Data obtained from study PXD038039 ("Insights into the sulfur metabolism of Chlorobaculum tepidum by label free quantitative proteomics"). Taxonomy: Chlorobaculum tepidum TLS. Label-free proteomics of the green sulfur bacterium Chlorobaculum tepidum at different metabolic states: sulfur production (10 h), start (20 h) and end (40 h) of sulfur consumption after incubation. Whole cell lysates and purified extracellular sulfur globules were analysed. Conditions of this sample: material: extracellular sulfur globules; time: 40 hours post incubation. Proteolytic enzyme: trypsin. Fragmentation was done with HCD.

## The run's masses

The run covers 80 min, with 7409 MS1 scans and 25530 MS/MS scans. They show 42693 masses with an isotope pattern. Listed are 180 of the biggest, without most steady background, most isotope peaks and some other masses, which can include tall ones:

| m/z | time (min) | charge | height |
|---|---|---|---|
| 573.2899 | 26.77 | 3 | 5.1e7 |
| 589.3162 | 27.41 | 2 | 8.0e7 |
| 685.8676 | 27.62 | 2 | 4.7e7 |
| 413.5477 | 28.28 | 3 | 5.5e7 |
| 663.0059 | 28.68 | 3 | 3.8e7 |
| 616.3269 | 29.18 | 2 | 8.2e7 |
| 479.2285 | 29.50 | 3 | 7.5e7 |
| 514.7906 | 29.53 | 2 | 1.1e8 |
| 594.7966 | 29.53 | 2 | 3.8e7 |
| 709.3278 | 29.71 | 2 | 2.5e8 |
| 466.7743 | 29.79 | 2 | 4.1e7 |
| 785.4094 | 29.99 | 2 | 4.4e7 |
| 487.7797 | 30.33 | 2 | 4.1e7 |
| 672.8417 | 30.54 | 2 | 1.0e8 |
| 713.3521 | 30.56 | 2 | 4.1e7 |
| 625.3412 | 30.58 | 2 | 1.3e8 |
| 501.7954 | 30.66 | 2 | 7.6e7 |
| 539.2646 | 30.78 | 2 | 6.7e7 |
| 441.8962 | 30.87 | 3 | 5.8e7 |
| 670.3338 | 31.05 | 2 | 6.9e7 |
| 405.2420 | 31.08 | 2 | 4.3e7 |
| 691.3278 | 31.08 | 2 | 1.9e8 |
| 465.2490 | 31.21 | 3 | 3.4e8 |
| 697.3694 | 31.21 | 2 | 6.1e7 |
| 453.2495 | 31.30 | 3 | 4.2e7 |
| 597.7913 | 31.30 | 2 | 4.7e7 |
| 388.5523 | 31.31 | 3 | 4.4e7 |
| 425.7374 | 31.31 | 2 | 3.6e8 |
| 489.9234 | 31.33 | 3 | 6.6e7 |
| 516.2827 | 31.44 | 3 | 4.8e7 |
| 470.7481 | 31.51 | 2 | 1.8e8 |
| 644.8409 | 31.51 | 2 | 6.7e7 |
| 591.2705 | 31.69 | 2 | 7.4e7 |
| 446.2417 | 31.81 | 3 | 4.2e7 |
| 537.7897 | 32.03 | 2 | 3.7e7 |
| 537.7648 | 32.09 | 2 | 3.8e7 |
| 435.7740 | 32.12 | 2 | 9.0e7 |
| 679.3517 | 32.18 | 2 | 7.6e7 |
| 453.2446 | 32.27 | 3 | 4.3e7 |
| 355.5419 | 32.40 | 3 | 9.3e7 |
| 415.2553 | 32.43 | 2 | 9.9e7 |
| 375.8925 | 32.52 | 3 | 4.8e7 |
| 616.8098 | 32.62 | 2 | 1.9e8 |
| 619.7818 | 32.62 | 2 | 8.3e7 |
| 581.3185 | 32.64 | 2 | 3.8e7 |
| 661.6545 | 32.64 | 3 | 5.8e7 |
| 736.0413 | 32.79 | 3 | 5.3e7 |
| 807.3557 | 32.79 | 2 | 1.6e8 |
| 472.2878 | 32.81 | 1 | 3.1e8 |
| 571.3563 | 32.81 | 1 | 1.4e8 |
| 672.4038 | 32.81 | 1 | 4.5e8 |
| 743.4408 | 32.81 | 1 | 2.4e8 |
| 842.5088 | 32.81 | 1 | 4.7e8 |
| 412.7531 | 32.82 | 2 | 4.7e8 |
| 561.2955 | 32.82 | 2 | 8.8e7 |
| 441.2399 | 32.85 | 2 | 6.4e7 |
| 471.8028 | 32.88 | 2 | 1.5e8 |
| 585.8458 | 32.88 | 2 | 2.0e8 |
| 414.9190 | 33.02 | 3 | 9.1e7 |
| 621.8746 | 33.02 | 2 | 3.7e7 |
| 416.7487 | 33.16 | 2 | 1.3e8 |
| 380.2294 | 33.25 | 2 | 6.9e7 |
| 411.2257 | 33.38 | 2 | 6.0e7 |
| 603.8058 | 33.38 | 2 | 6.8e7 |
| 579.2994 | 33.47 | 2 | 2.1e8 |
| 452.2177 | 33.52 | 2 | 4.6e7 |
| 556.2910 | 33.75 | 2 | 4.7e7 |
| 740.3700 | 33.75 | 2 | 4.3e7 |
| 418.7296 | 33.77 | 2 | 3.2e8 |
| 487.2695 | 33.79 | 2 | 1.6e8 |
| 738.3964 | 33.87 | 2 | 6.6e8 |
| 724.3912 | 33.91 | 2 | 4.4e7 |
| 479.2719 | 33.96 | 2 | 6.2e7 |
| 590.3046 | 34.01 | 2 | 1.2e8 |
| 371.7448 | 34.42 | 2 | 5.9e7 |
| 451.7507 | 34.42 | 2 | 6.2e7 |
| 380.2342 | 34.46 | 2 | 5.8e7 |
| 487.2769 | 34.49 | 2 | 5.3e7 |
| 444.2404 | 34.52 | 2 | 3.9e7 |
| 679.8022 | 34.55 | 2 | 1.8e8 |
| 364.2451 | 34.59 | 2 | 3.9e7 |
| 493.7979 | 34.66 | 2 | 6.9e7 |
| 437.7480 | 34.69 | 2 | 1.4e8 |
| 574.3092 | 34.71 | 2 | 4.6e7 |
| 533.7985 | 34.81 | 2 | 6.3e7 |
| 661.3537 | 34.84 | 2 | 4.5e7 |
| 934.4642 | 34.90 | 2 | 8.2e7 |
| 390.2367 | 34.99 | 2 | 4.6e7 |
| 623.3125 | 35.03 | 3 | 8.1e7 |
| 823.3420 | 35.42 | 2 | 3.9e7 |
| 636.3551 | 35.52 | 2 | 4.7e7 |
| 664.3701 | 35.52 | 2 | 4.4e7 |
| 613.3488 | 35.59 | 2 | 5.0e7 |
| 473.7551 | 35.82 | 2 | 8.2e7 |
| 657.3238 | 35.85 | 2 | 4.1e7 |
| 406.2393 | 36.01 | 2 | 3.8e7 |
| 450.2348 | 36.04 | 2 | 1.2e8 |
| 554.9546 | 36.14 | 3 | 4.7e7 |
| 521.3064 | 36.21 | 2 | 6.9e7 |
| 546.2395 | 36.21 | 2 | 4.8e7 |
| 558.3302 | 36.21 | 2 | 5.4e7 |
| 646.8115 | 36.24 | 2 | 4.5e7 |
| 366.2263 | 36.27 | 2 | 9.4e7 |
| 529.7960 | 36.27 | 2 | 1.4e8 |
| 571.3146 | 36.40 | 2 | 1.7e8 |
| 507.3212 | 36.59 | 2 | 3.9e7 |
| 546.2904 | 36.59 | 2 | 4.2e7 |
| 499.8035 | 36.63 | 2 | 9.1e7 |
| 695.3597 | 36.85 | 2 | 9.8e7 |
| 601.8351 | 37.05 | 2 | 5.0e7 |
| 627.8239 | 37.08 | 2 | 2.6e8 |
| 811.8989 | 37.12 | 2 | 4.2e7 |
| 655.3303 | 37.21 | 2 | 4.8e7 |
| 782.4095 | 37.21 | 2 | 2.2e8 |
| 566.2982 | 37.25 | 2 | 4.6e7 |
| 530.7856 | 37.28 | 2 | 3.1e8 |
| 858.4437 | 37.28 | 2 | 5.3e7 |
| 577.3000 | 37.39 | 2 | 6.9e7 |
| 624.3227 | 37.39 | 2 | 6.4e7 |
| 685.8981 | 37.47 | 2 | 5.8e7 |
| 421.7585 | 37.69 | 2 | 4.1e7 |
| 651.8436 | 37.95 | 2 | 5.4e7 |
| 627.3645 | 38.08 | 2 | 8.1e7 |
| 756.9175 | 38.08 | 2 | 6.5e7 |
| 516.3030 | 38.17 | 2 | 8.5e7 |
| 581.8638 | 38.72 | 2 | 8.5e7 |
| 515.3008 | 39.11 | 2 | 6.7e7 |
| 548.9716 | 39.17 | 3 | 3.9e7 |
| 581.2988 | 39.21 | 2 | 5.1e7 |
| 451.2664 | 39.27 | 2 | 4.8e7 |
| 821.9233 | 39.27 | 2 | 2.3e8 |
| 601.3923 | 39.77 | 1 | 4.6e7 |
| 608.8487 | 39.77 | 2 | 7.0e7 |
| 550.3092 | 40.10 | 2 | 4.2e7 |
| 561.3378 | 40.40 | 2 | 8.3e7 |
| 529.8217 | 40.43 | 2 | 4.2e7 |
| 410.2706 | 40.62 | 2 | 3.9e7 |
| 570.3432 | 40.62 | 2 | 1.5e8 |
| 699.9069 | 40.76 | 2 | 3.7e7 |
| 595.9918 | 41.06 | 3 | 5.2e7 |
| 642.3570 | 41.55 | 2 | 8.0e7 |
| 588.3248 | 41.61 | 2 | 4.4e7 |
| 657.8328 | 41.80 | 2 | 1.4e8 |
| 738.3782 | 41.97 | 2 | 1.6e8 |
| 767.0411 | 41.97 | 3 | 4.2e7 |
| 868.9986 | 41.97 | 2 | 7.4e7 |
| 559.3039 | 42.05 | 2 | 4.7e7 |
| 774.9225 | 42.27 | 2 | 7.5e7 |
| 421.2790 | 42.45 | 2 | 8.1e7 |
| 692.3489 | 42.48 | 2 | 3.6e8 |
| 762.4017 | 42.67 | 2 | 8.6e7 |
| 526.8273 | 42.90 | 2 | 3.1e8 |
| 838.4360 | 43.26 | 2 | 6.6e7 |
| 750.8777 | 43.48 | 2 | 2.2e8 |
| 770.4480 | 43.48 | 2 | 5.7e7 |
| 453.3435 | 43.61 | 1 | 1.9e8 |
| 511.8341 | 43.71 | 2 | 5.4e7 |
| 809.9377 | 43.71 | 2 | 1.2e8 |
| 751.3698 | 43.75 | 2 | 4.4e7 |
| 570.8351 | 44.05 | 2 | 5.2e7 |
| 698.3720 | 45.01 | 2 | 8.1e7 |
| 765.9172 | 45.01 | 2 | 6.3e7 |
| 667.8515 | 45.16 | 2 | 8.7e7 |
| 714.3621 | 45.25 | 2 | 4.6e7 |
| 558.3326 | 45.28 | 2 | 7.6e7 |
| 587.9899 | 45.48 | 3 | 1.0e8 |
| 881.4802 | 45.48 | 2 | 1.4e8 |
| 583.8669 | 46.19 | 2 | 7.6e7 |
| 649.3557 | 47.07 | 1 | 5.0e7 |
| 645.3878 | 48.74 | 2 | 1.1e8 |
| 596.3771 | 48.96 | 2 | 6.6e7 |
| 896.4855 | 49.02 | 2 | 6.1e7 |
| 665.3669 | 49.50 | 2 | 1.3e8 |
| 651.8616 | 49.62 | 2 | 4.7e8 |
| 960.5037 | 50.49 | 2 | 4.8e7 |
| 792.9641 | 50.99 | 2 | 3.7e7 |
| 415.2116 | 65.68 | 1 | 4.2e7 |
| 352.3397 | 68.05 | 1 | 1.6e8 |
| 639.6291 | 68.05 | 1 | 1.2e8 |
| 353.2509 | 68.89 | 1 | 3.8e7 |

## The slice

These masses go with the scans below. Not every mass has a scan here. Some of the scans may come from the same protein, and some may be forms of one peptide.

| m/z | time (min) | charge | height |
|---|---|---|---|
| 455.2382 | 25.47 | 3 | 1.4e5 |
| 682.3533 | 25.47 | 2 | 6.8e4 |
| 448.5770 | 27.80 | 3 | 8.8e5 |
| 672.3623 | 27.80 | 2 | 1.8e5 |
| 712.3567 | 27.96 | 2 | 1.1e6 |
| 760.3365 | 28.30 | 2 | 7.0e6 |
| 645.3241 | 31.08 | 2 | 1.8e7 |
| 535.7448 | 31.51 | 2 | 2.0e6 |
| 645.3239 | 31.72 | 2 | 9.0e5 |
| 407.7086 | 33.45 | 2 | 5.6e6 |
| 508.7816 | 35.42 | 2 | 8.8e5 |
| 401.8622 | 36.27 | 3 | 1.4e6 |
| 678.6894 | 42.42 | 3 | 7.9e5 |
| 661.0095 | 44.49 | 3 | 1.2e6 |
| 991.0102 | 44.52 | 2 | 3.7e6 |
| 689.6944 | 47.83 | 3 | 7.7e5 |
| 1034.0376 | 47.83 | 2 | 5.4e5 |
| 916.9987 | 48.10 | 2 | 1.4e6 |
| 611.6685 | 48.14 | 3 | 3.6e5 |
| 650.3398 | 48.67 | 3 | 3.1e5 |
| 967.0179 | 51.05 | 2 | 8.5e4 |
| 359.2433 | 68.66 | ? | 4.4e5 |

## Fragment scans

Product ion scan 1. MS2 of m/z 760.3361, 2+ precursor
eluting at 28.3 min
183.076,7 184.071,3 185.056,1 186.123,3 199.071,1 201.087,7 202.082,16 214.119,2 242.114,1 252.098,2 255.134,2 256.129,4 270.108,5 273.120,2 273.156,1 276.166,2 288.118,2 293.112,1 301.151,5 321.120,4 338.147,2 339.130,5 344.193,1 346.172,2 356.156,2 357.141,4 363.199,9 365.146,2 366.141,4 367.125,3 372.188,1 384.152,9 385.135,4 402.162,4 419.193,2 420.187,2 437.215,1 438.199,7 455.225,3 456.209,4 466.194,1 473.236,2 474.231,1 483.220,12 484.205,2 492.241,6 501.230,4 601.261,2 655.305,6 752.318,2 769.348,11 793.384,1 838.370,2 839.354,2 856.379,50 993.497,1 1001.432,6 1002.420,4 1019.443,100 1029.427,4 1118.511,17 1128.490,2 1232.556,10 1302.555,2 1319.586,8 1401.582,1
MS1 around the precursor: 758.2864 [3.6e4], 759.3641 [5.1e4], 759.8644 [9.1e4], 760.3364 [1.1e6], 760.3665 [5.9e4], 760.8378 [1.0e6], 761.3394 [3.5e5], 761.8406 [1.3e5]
Shortlist:
  EASNVYSNYESTR (prob. 0.99)
Fragment annotation:
  183.08 b2-H2O
  184.07 int(SN-H2O)
  186.12 int(NV-CO)
  201.09 b2
  202.08 int(SN)
  214.12 int(NV)
  270.11 b3-H2O
  273.12 int(ASN)
  276.17 y2
  288.12 b3
  293.11 int(YE)
  301.15 int(SNV)
  346.17 y3-NH3
  363.20 y3
  365.15 int(YSN)
  372.19 int(ASNV)
  384.15 b4-H2O
  385.14 b4-NH3
  402.16 b4
  473.24 a5
  474.23 y4-H2O
  483.22 b5-H2O
  484.21 b5-NH3
  492.24 y4
  501.23 b5
  655.31 y5
  752.32 y6-NH3
  769.35 y6
  838.37 y7-H2O
  839.35 y7-NH3
  856.38 y7
  1001.43 y8-H2O
  1002.42 y8-NH3
  1019.44 y8
  1118.51 y9
  1232.56 y10
  1302.56 y11-NH3
  1319.59 y11

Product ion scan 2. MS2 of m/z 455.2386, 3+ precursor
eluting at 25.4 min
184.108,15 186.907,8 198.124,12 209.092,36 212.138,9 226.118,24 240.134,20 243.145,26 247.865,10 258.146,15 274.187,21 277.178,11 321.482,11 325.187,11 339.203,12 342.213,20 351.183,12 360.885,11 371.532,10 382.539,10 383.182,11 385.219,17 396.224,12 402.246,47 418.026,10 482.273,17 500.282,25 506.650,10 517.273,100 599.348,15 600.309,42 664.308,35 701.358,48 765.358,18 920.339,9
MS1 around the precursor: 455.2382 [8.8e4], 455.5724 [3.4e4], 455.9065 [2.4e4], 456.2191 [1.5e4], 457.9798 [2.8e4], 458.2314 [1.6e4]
Shortlist:
  NKVGTVTM(ox)DQVR (prob. 0.99)
Fragment annotation:
  226.12 b2-NH3
  240.13 int(VGT-H2O)
  243.15 b2
  258.15 int(VGT)
  274.19 y2
  325.19 b3-NH3
  342.21 b3
  351.18 y6-CH4SO(2+)
  383.18 y6(2+)
  385.22 y3-NH3
  402.25 y3
  482.27 b5-H2O
  500.28 b5
  517.27 y4
  599.35 b6
  600.31 y5-CH4SO
  664.31 y5
  701.36 y6-CH4SO
  765.36 y6

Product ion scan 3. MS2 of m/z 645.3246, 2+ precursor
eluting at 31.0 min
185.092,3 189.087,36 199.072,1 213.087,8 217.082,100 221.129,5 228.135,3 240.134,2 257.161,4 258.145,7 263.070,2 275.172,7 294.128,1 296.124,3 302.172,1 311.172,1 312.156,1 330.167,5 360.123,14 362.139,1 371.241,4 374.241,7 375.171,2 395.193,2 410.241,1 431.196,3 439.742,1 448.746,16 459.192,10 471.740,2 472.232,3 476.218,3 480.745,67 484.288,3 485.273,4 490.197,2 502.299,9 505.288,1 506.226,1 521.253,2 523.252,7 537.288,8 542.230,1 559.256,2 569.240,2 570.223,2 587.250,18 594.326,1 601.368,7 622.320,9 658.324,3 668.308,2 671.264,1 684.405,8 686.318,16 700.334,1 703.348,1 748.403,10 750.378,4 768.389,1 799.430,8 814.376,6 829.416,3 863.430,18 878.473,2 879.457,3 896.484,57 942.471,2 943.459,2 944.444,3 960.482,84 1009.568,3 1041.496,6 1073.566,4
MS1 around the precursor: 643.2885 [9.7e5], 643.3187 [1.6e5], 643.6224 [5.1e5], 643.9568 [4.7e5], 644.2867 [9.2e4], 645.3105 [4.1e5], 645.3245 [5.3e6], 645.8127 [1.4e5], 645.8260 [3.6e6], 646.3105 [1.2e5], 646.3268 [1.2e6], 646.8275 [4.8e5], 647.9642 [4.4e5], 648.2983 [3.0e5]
Shortlist:
  SEIPDM(ox)VQVQK (prob. 0.99)
Fragment annotation:
  185.09 int(PD-CO)
  189.09 a2
  199.07 b2-H2O
  213.09 int(PD)
  217.08 b2
  228.14 int(VQ)
  257.16 y2-H2O
  258.15 y2-NH3
  263.07 int(DM(ox))
  275.17 y2
  302.17 a3
  312.16 b3-H2O
  330.17 b3
  360.12 int(PDM(ox))
  362.14 int(DM(ox)V)
  374.24 y3
  375.17 int(M(ox)VQ)
  448.75 y8-CH4SO(2+)
  459.19 int(PDM(ox)V)
  471.74 y8-H2O(2+)
  472.23 y8-NH3(2+)
  480.75 y8(2+)
  484.29 y4-H2O
  485.27 y4-NH3
  490.20 int(DM(ox)VQ)
  502.30 y4
  505.29 y9-CH4SO(2+)
  537.29 y9(2+)
  587.25 int(PDM(ox)VQ)
  601.37 y5
  684.41 y6-CH4SO
  686.32 int(PDM(ox)VQV)
  748.40 y6
  799.43 y7-CH4SO
  863.43 y7
  896.48 y8-CH4SO
  942.47 y8-H2O
  943.46 y8-NH3
  960.48 y8
  1009.57 y9-CH4SO
  1073.57 y9
Probable second peptide in the scan: TFPDNTQDPVR (2+, m/z 645.31): y3 371.24, y7 829.42, y8 944.44, y9 1041.50

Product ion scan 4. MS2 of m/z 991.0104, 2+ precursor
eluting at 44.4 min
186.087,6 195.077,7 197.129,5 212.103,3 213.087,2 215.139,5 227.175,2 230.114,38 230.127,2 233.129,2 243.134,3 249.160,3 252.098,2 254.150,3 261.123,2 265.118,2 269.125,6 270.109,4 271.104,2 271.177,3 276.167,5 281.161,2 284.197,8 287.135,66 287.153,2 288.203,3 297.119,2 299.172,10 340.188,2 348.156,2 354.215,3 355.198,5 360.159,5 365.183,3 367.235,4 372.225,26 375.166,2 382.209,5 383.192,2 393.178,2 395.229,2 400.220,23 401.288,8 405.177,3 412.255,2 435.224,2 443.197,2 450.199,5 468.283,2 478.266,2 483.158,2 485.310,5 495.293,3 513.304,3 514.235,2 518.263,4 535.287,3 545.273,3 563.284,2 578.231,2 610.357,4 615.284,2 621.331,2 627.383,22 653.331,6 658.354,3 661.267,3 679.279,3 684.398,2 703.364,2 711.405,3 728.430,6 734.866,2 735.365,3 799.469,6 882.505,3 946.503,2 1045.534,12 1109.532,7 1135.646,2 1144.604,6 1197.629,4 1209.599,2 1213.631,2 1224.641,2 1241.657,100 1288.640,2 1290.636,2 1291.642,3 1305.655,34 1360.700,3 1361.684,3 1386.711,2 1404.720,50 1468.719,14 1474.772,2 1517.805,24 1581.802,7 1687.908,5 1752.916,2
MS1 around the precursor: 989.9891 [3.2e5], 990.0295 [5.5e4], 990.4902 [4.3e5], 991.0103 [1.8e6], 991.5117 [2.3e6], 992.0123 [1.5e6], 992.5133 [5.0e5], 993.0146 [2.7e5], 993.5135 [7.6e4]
Shortlist:
  TQGIIYPVM(diox)M(ox)ATPELIR (prob. 0.90)
Fragment annotation:
  186.09 int(QG)
  197.13 int(PV)
  212.10 b2-H2O
  213.09 b2-NH3
  215.14 int(EL-CO)
  227.18 int(II)
  230.11 b2
  233.13 int(YP-CO)
  243.13 int(EL)
  261.12 int(YP)
  269.13 b3-H2O
  270.11 b3-NH3
  271.18 y2-NH3
  284.20 int(GII)
  287.14 b3
  288.20 y2
  299.17 int(QGI)
  340.19 int(PEL)
  360.16 int(PVM(diox))
  372.23 a4
  382.21 b4-H2O
  383.19 b4-NH3
  400.22 b4
  401.29 y3
  412.26 int(QGII)
  483.16 int(M(diox)M(ox)AT)
  485.31 a5
  495.29 b5-H2O
  513.30 b5
  578.23 int(PVM(diox)M(ox)A)
  610.36 y5-NH3
  621.33 y11-CH4SO(2+)
  627.38 y5
  653.33 y11(2+)
  658.35 b6-H2O
  679.28 int(PVM(diox)M(ox)AT)
  711.41 y6-NH3
  728.43 y6
  734.87 y12(2+)
  735.37 y12(2+)+i
  799.47 y7
  882.51 y8-CH4SO
  946.50 y8
  1045.53 y9-CH4SO
  1109.53 y9
  1144.60 y10-CH4SO
  1241.66 y11-CH4SO
  1288.64 y11-NH3
  1290.64 b12-CH4SO
  1291.64 b12-CH4SO+i
  1305.66 y11
  1404.72 y12-CH4SO
  1468.72 y12
  1517.81 y13-CH4SO
  1581.80 y13
  1687.91 y15-CH4SO

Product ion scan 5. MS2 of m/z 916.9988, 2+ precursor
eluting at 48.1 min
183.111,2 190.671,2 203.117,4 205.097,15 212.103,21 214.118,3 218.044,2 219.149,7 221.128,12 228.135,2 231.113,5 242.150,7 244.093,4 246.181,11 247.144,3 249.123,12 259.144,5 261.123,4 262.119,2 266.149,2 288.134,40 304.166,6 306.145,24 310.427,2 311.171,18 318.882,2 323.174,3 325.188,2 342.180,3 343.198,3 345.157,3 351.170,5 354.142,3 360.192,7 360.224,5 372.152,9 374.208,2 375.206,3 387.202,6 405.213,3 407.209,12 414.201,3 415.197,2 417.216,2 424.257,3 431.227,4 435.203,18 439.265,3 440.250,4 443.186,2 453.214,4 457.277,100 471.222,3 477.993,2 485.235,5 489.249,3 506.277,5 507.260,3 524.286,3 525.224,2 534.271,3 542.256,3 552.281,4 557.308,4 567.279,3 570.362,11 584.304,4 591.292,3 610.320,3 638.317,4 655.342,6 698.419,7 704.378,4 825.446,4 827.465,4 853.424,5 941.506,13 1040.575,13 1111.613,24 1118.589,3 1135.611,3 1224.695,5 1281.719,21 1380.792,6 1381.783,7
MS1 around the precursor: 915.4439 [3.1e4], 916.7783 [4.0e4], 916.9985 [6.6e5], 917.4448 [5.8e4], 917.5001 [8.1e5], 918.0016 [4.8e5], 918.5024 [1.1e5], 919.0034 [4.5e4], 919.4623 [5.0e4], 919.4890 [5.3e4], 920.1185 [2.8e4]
Shortlist:
  GFTFVGIAVNEQLPNVK (prob. 0.99)
Fragment annotation:
  205.10 b2
  212.10 int(PN)
  214.12 int(VN)
  219.15 int(FV-CO)
  221.13 int(FT-CO)
  231.11 int(FT-H2O)
  242.15 int(QL)
  244.09 int(NE)
  246.18 y2
  247.14 int(FV)
  249.12 int(FT)
  288.13 b3-H2O
  304.17 int(FVG)
  306.15 b3
  311.17 int(PNV)
  325.19 int(LPN)
  343.20 y3-NH3
  354.14 int(NEQ-H2O)
  360.22 y3
  372.15 int(NEQ)
  405.21 int(TFVG)
  414.20 int(AVNE)
  424.26 int(LPNV)
  435.20 b4-H2O
  439.27 y4-H2O
  440.25 y4-NH3
  453.21 b4
  457.28 y4
  471.22 int(VNEQ)
  485.24 int(NEQL)
  524.29 a5
  534.27 b5-H2O
  552.28 b5
  570.36 y5
  591.29 b6-H2O
  698.42 y6
  704.38 b7-H2O
  827.47 y7
  941.51 y8
  1040.58 y9
  1111.61 y10
  1224.70 y11
  1281.72 y12
  1380.79 y13
  1381.78 y13+i

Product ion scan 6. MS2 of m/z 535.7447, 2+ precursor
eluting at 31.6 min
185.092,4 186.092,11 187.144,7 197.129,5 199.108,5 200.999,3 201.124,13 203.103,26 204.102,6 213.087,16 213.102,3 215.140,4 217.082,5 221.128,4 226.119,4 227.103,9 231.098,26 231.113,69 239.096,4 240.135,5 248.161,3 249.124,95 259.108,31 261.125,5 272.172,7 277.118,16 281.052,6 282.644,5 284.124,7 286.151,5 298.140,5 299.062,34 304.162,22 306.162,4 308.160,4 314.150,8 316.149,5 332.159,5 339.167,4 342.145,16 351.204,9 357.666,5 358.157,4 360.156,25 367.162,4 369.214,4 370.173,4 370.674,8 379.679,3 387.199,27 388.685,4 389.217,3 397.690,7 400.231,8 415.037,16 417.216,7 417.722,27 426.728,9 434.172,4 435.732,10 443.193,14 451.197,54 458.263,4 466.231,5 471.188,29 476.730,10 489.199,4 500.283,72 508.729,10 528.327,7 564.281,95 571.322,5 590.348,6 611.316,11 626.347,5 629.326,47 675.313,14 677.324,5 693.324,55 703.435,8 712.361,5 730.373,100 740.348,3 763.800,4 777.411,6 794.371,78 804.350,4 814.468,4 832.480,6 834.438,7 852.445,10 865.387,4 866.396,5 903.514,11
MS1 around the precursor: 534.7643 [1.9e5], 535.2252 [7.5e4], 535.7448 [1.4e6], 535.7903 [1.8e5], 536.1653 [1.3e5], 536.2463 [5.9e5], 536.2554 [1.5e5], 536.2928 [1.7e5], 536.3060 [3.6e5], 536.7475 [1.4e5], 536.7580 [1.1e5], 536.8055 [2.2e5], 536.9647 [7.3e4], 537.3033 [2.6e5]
Shortlist:
  EFTELM(ox)ER (prob. 0.99)
Fragment annotation:
  249.12 a2
  259.11 b2-H2O
  277.12 b2
  282.64 y4(2+)
  286.15 y2-H2O
  304.16 y2
  360.16 b3-H2O
  387.20 y3-CH4SO
  388.69 y6-H2O(2+)
  397.69 y6(2+)
  434.17 y3-NH3
  451.20 y3
  489.20 b4-H2O
  500.28 y4-CH4SO
  564.28 y4
  629.33 y5-CH4SO
  675.31 y5-H2O
  693.32 y5
  730.37 y6-CH4SO
  794.37 y6
Probable second peptide in the scan: APAEITIQTK (2+, m/z 536.31): b3 240.14, y2 248.16, y5 590.35, y6 703.44, y7 832.48, y8 903.51

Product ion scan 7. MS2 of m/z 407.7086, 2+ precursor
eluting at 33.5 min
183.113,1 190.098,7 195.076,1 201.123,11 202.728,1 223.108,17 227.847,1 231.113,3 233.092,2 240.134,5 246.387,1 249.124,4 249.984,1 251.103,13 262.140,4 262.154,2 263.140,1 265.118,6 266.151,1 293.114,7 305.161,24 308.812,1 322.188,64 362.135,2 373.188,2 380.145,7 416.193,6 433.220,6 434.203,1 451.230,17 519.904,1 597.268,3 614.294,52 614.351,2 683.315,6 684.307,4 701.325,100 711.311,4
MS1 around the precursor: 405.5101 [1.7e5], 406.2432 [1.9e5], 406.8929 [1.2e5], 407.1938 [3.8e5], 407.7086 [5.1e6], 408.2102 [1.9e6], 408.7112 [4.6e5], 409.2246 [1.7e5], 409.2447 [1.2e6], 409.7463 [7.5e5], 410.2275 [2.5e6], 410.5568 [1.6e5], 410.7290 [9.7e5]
Shortlist: no confident match

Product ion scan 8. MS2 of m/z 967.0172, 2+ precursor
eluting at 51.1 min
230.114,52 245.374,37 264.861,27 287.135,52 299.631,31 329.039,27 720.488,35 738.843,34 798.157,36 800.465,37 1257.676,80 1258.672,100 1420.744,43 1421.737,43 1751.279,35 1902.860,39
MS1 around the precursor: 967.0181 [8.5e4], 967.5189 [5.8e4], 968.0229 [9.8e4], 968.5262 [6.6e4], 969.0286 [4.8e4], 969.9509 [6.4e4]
Compared with scan 4, this peptide measures about 47.99 Da lighter. Recurring here: scan 4's b2 and b3. Moved by the same mass: scan 4's y11 to 1257.68, y12 to 1420.74.
Shortlist:
  TQGIIYPVMMATPELIR (prob. 0.90)
Fragment annotation:
  230.11 b2
  287.14 b3
  1257.68 y11
  1258.67 y11+i
  1420.74 y12
  1421.74 y12+i

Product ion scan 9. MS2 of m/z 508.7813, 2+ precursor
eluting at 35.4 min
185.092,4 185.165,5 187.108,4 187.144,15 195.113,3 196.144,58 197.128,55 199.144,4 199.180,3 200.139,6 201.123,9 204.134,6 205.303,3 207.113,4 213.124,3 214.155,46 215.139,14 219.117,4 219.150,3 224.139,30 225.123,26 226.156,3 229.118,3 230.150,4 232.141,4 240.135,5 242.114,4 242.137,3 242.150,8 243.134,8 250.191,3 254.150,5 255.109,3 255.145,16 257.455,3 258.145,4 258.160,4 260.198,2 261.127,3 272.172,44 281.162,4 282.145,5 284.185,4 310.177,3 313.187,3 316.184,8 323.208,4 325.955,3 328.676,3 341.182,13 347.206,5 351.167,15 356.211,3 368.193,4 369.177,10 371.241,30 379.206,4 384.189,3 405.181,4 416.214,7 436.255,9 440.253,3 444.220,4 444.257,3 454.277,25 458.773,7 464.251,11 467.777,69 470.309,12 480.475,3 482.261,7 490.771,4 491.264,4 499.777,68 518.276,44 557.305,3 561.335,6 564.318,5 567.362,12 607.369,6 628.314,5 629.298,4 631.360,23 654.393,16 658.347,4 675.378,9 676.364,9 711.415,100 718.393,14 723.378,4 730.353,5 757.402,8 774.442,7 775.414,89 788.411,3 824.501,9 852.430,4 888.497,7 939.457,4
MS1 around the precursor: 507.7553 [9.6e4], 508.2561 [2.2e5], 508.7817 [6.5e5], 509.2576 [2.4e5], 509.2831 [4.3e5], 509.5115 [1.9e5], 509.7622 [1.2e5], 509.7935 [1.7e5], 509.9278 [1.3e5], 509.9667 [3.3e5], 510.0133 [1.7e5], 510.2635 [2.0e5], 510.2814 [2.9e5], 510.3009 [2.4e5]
Shortlist:
  QLGSLM(ox)VPR (prob. 0.99)
Fragment annotation:
  197.13 int(VP)
  201.12 int(SL)
  214.16 a2
  224.14 b2-H2O
  225.12 b2-NH3
  240.14 int(LGS-H2O)
  242.15 b2
  255.15 y2-NH3
  258.15 int(LGS)
  261.13 int(LM(ox))
  272.17 y2
  281.16 b3-H2O
  282.15 b3-NH3
  284.19 y5-CH4SO(2+)
  316.18 y5(2+)
  368.19 b4-H2O
  369.18 b4-NH3
  371.24 y3
  379.21 y7-H2O(2+)
  405.18 int(GSLM(ox))
  454.28 y4-CH4SO
  482.26 b5-NH3
  499.78 p-H2O(2+)
  518.28 y4
  567.36 y5-CH4SO
  628.31 b6-H2O
  629.30 b6-NH3
  631.36 y5
  654.39 y6-CH4SO
  711.42 y7-CH4SO
  718.39 y6
  757.40 y7-H2O
  775.41 y7
  824.50 y8-CH4SO
  888.50 y8

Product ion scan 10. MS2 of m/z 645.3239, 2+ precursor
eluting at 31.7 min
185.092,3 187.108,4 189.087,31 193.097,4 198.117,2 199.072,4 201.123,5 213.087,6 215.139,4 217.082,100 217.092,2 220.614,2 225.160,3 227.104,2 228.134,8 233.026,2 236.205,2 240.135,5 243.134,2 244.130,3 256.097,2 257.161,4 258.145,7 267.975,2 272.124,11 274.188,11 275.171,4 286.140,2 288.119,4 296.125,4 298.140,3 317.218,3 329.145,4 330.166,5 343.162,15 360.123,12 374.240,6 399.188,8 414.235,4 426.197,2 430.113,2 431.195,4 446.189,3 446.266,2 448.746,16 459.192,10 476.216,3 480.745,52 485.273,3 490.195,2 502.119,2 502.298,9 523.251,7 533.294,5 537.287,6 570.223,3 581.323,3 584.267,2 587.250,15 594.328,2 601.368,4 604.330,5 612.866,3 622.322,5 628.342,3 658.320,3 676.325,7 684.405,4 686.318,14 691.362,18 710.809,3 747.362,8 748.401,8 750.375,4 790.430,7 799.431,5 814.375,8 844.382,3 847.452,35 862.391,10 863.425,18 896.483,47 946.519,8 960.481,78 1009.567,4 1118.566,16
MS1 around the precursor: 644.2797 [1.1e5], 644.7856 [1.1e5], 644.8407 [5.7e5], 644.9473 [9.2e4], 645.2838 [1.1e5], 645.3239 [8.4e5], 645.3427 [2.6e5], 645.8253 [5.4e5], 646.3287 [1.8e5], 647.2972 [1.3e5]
Same precursor as scan 3. The peaks in common include scan 3's y3, y4, y5, y6, y7, y8, y8(2+) and y9(2+).
Shortlist:
  SEIPDM(ox)VQVQK (prob. 0.99)
Fragment annotation:
  185.09 int(PD-CO)
  189.09 a2
  199.07 b2-H2O
  213.09 int(PD)
  215.14 int(EI-CO)
  217.08 b2
  243.13 int(EI)
  257.16 y2-H2O
  258.15 y2-NH3
  275.17 y2
  330.17 b3
  360.12 int(PDM(ox))
  374.24 y3
  448.75 y8-CH4SO(2+)
  459.19 int(PDM(ox)V)
  480.75 y8(2+)
  485.27 y4-NH3
  490.20 int(DM(ox)VQ)
  502.30 y4
  537.29 y9(2+)
  587.25 int(PDM(ox)VQ)
  601.37 y5
  684.41 y6-CH4SO
  686.32 int(PDM(ox)VQV)
  748.40 y6
  799.43 y7-CH4SO
  863.43 y7
  896.48 y8-CH4SO
  960.48 y8
  1009.57 y9-CH4SO
Probable second peptide in the scan: AVGDVGVSASEAVK (2+, m/z 644.84): b3 228.13, y3 317.22, b4 343.16, y5 533.29, y6 604.33, y7 691.36, y8 790.43, y9 847.45, y10 946.52, y12 1118.57

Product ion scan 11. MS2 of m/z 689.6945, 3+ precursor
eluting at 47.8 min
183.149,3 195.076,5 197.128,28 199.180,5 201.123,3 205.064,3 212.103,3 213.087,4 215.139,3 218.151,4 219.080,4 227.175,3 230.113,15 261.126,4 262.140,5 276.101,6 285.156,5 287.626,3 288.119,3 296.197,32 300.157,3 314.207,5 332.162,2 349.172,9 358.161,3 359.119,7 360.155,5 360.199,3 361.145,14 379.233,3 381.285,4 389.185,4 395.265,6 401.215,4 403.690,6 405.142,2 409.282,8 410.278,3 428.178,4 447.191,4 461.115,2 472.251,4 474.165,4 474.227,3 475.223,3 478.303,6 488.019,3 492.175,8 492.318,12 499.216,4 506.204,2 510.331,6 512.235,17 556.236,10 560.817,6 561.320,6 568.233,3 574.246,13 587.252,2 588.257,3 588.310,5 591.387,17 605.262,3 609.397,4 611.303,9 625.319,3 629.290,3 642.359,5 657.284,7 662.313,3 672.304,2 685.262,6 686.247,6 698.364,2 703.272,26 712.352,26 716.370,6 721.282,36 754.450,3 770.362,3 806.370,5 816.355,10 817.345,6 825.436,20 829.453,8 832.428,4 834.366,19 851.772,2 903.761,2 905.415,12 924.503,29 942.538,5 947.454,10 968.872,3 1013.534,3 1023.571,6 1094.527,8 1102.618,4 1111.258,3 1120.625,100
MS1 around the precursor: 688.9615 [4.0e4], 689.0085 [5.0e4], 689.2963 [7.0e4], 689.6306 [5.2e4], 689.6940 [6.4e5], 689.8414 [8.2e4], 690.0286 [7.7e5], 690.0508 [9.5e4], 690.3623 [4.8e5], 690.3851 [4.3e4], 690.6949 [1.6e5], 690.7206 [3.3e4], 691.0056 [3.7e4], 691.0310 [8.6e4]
Shortlist:
  TQSEAGM(ox)IIPVVITVYSDK (prob. 0.99)
Fragment annotation:
  197.13 int(PV)
  199.18 int(II-CO)
  201.12 int(TV)
  205.06 int(GM(ox))
  212.10 b2-H2O
  213.09 b2-NH3
  215.14 int(IT)
  227.18 int(II)
  230.11 b2
  261.13 int(M(ox)I)
  262.14 y2
  276.10 int(AGM(ox))
  288.12 int(SEA)
  296.20 int(PVV)
  314.21 int(VIT)
  349.17 y3
  389.19 int(AGM(ox)I)
  405.14 int(EAGM(ox))
  409.28 int(IPVV)
  428.18 b4-H2O
  499.22 b5-H2O
  510.33 int(PVVIT)
  512.24 y4
  556.24 b6-H2O
  560.82 y10(2+)
  561.32 y10(2+)+i
  574.25 b6
  609.40 int(PVVITV)
  611.30 y5
  657.28 b7-CH4SO
  703.27 b7-H2O
  712.35 y6
  721.28 b7
  806.37 a8
  816.36 b8-H2O
  817.35 b8-NH3
  825.44 y7
  834.37 b8
  924.50 y8
  947.45 b9
  1023.57 y9
  1102.62 y10-H2O
  1120.63 y10

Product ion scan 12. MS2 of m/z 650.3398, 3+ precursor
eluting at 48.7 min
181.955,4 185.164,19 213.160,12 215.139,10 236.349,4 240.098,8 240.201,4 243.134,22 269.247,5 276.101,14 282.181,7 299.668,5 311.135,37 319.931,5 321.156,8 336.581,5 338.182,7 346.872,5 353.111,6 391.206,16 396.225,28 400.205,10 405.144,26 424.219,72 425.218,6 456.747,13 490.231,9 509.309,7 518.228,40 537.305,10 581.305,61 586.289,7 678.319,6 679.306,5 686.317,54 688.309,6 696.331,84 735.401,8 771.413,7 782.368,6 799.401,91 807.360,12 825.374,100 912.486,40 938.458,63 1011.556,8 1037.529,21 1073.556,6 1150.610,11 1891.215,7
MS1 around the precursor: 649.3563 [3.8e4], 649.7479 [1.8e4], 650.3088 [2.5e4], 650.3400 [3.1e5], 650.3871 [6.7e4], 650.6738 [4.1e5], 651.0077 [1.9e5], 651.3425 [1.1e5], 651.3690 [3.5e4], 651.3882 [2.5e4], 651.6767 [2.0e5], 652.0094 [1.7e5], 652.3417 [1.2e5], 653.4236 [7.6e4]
Shortlist:
  M(ox)QEIPAILVLEN(deam)GSVYR (prob. 0.99)
Fragment annotation:
  185.16 int(LV-CO)
  213.16 int(LV)
  215.14 int(EI-CO)
  243.13 int(EI)
  276.10 b2
  282.18 int(IPA)
  321.16 y2-NH3
  338.18 y2
  405.14 b3
  490.23 a4
  518.23 b4
  581.31 y5
  678.32 y6-H2O
  679.31 y6-NH3
  686.32 b6
  696.33 y6
  735.40 b7-CH4SO
  771.41 a7
  782.37 b7-NH3
  799.40 b7
  807.36 y7-H2O
  825.37 y7
  912.49 b8
  938.46 y8
  1011.56 b9
  1037.53 y9
  1150.61 y10

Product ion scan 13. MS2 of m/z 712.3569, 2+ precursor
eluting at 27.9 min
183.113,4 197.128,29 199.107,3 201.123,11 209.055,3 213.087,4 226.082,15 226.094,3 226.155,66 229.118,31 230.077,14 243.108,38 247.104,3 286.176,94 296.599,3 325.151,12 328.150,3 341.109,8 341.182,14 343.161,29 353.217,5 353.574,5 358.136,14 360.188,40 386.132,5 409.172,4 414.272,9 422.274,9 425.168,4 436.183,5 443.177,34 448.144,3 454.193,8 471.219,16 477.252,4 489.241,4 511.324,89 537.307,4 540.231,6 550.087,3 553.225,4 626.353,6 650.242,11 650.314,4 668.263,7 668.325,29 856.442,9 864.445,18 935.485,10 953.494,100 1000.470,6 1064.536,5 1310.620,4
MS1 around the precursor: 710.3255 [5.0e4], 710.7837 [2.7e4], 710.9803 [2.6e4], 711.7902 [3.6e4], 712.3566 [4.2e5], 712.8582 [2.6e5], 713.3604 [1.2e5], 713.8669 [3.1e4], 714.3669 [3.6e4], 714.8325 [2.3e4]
Shortlist:
  IDNQPTEDPKPVA (prob. 0.99)
Fragment annotation:
  197.13 int(PV)
  199.11 int(PT)
  201.12 a2
  213.09 int(DP)
  226.16 int(PK)
  229.12 b2
  230.08 int(DN)
  243.11 int(NQ)
  286.18 y3
  325.15 b3-H2O
  328.15 int(PTE)
  341.18 int(DPK)
  343.16 b3
  358.14 int(DNQ)
  414.27 y4
  422.27 int(PKPV)
  443.18 int(PTED)
  454.19 b4-NH3
  471.22 b4
  477.25 y9(2+)
  511.32 y5
  540.23 int(PTEDP)
  626.35 y6
  668.33 int(PTEDPK)
  856.44 y8
  935.49 y9-H2O
  953.49 y9
  1310.62 y12

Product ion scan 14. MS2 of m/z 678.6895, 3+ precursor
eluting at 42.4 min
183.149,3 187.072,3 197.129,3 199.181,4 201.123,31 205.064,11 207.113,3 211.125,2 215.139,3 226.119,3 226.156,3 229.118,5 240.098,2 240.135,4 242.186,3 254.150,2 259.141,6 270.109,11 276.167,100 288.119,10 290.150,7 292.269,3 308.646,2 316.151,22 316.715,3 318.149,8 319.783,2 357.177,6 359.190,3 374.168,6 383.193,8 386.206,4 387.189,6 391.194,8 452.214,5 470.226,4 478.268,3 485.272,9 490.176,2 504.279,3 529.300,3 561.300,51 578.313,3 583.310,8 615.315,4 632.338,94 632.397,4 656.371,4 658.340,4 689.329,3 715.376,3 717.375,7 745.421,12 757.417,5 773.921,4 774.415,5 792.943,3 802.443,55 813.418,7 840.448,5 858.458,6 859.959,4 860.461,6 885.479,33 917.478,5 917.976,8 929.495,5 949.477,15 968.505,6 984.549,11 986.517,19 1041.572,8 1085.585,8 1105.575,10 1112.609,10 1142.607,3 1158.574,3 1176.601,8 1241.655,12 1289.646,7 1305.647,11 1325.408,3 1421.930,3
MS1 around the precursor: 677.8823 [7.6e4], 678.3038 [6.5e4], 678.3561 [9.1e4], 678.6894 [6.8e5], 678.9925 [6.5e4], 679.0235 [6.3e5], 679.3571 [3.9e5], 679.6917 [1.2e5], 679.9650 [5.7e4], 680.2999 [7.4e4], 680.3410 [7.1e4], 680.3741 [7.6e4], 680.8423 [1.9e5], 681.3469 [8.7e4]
Shortlist:
  SLDATLKEAGVM(ox)GLAGIDTR (prob. 0.99)
Fragment annotation:
  187.07 int(DA)
  197.13 int(TL-H2O)
  201.12 b2
  205.06 int(M(ox)G)
  215.14 int(TL)
  229.12 int(LD)
  242.19 int(LK)
  259.14 y2-NH3
  270.11 int(DAT-H2O)
  276.17 y2
  288.12 int(DAT)
  316.15 b3
  318.15 int(M(ox)GL)
  357.18 int(EAGV)
  359.19 a4
  374.17 y3-NH3
  386.21 int(KEAG)
  387.19 b4
  391.19 y3
  470.23 b5-H2O
  504.28 y4
  561.30 y5
  583.31 b6-H2O
  615.32 y6-NH3
  632.34 y6
  717.38 y14(2+)
  745.42 y7
  773.92 y15(2+)
  802.44 y8
  840.45 b8-H2O
  858.46 b8
  859.96 y17(2+)
  860.46 y17(2+)+i
  885.48 y9-CH4SO
  917.48 y18(2+)
  917.98 y18(2+)+i
  929.50 b9
  949.48 y9
  968.51 b10-H2O
  984.55 y10-CH4SO
  986.52 b10
  1041.57 y11-CH4SO
  1085.59 b11
  1105.58 y11
  1112.61 y12-CH4SO
  1176.60 y12
  1241.66 y13-CH4SO
  1289.65 b13
  1305.65 y13

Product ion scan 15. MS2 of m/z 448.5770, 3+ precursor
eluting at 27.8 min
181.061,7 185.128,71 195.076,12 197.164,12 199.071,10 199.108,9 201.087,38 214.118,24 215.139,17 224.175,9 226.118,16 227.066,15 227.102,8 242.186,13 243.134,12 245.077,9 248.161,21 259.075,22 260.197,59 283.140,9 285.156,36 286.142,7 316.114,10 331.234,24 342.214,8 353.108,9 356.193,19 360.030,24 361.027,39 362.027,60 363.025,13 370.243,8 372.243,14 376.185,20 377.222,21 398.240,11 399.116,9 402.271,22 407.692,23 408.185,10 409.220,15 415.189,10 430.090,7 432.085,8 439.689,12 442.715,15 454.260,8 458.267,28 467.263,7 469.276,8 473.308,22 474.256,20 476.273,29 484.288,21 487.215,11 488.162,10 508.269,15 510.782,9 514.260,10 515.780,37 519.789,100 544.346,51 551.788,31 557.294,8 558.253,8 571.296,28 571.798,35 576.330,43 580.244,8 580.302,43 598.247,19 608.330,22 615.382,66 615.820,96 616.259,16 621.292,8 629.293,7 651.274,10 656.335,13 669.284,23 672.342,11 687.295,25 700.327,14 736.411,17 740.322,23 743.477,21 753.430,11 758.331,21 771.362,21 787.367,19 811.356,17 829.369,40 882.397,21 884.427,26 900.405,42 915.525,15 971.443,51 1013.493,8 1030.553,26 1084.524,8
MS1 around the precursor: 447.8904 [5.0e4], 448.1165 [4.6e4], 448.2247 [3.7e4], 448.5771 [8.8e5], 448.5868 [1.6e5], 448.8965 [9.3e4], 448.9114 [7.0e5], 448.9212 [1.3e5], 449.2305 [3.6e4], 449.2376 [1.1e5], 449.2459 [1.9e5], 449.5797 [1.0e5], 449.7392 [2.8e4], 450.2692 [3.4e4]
Shortlist:
  LAEDGDKAAAAAIK (prob. 0.99)
Fragment annotation:
  185.13 b2
  214.12 int(AAA)
  242.19 y2-H2O
  260.20 y2
  285.16 int(AAAA)
  316.11 int(AED)
  331.23 y3
  342.21 int(KAAA)
  372.24 y8(2+)
  402.27 y4
  458.27 y10(2+)
  473.31 y5
  515.78 y11(2+)
  544.35 y6
  571.30 y12-H2O(2+)
  571.80 y12-H2O(2+)+i
  580.30 y12(2+)
  615.38 y7
  615.82 y13(2+)
  743.48 y8
  915.53 y10
  1013.49 b11
  1030.55 y11
  1084.52 b12

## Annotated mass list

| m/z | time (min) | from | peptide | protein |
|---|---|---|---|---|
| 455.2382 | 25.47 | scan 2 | NKVGTVTM(ox)DQVR | rplK |
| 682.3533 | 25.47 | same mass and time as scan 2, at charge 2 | NKVGTVTM(ox)DQVR | rplK |
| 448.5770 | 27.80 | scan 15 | LAEDGDKAAAAAIK | CBS domain protein (Q8KEZ1) |
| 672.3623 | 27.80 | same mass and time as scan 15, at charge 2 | LAEDGDKAAAAAIK | CBS domain protein (Q8KEZ1) |
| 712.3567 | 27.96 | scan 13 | IDNQPTEDPKPVA | CBS domain protein (Q8KEZ1) |
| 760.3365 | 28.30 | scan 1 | EASNVYSNYESTR | carA |
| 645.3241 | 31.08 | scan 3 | SEIPDM(ox)VQVQK | Thiol:disulfide interchange protein, thioredoxin family protein (Q8KAD0) |
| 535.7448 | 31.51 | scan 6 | EFTELM(ox)ER | carA |
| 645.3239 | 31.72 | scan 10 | SEIPDM(ox)VQVQK | Thiol:disulfide interchange protein, thioredoxin family protein (Q8KAD0) |
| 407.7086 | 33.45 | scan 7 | not assigned | - |
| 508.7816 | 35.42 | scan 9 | QLGSLM(ox)VPR | CBS domain protein (Q8KEZ1) |
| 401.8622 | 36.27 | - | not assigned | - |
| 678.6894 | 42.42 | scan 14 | SLDATLKEAGVM(ox)GLAGIDTR | carA |
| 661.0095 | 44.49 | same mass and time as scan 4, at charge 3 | TQGIIYPVM(diox)M(ox)ATPELIR | Thiol:disulfide interchange protein, thioredoxin family protein (Q8KAD0) |
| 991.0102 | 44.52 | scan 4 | TQGIIYPVM(diox)M(ox)ATPELIR | Thiol:disulfide interchange protein, thioredoxin family protein (Q8KAD0) |
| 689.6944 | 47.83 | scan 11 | TQSEAGM(ox)IIPVVITVYSDK | rplK |
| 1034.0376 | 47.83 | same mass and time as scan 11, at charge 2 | TQSEAGM(ox)IIPVVITVYSDK | rplK |
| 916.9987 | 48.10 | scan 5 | GFTFVGIAVNEQLPNVK | Thiol:disulfide interchange protein, thioredoxin family protein (Q8KAD0) |
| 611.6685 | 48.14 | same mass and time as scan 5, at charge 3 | GFTFVGIAVNEQLPNVK | Thiol:disulfide interchange protein, thioredoxin family protein (Q8KAD0) |
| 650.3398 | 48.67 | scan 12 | M(ox)QEIPAILVLEN(deam)GSVYR | carA |
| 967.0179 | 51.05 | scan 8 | TQGIIYPVMMATPELIR | Thiol:disulfide interchange protein, thioredoxin family protein (Q8KAD0) |
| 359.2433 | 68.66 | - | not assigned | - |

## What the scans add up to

- Scans 1, 6, 12 and 14: 4 peptides of Carbamoyl phosphate synthase small chain (carA, Q8KGA2). These scans cover residues 1-17, 85-117 and 356-363 of its 366 residues.
- Scans 2 and 11: 2 peptides of Large ribosomal subunit protein uL11 (rplK, Q8KG19). These scans cover residues 46-64 and 95-106 of its 141 residues.
- Scans 3, 4, 5, 8 and 10: 3 peptides of Thiol:disulfide interchange protein, thioredoxin family protein (CT2233, Q8KAD0). These scans cover residues 72-82, 88-104 and 109-125 of its 178 residues.
- Scans 9, 13 and 15: 3 peptides of CBS domain protein (CT0541, Q8KEZ1). These scans cover residues 35-48, 212-220 and 427-439 of its 439 residues.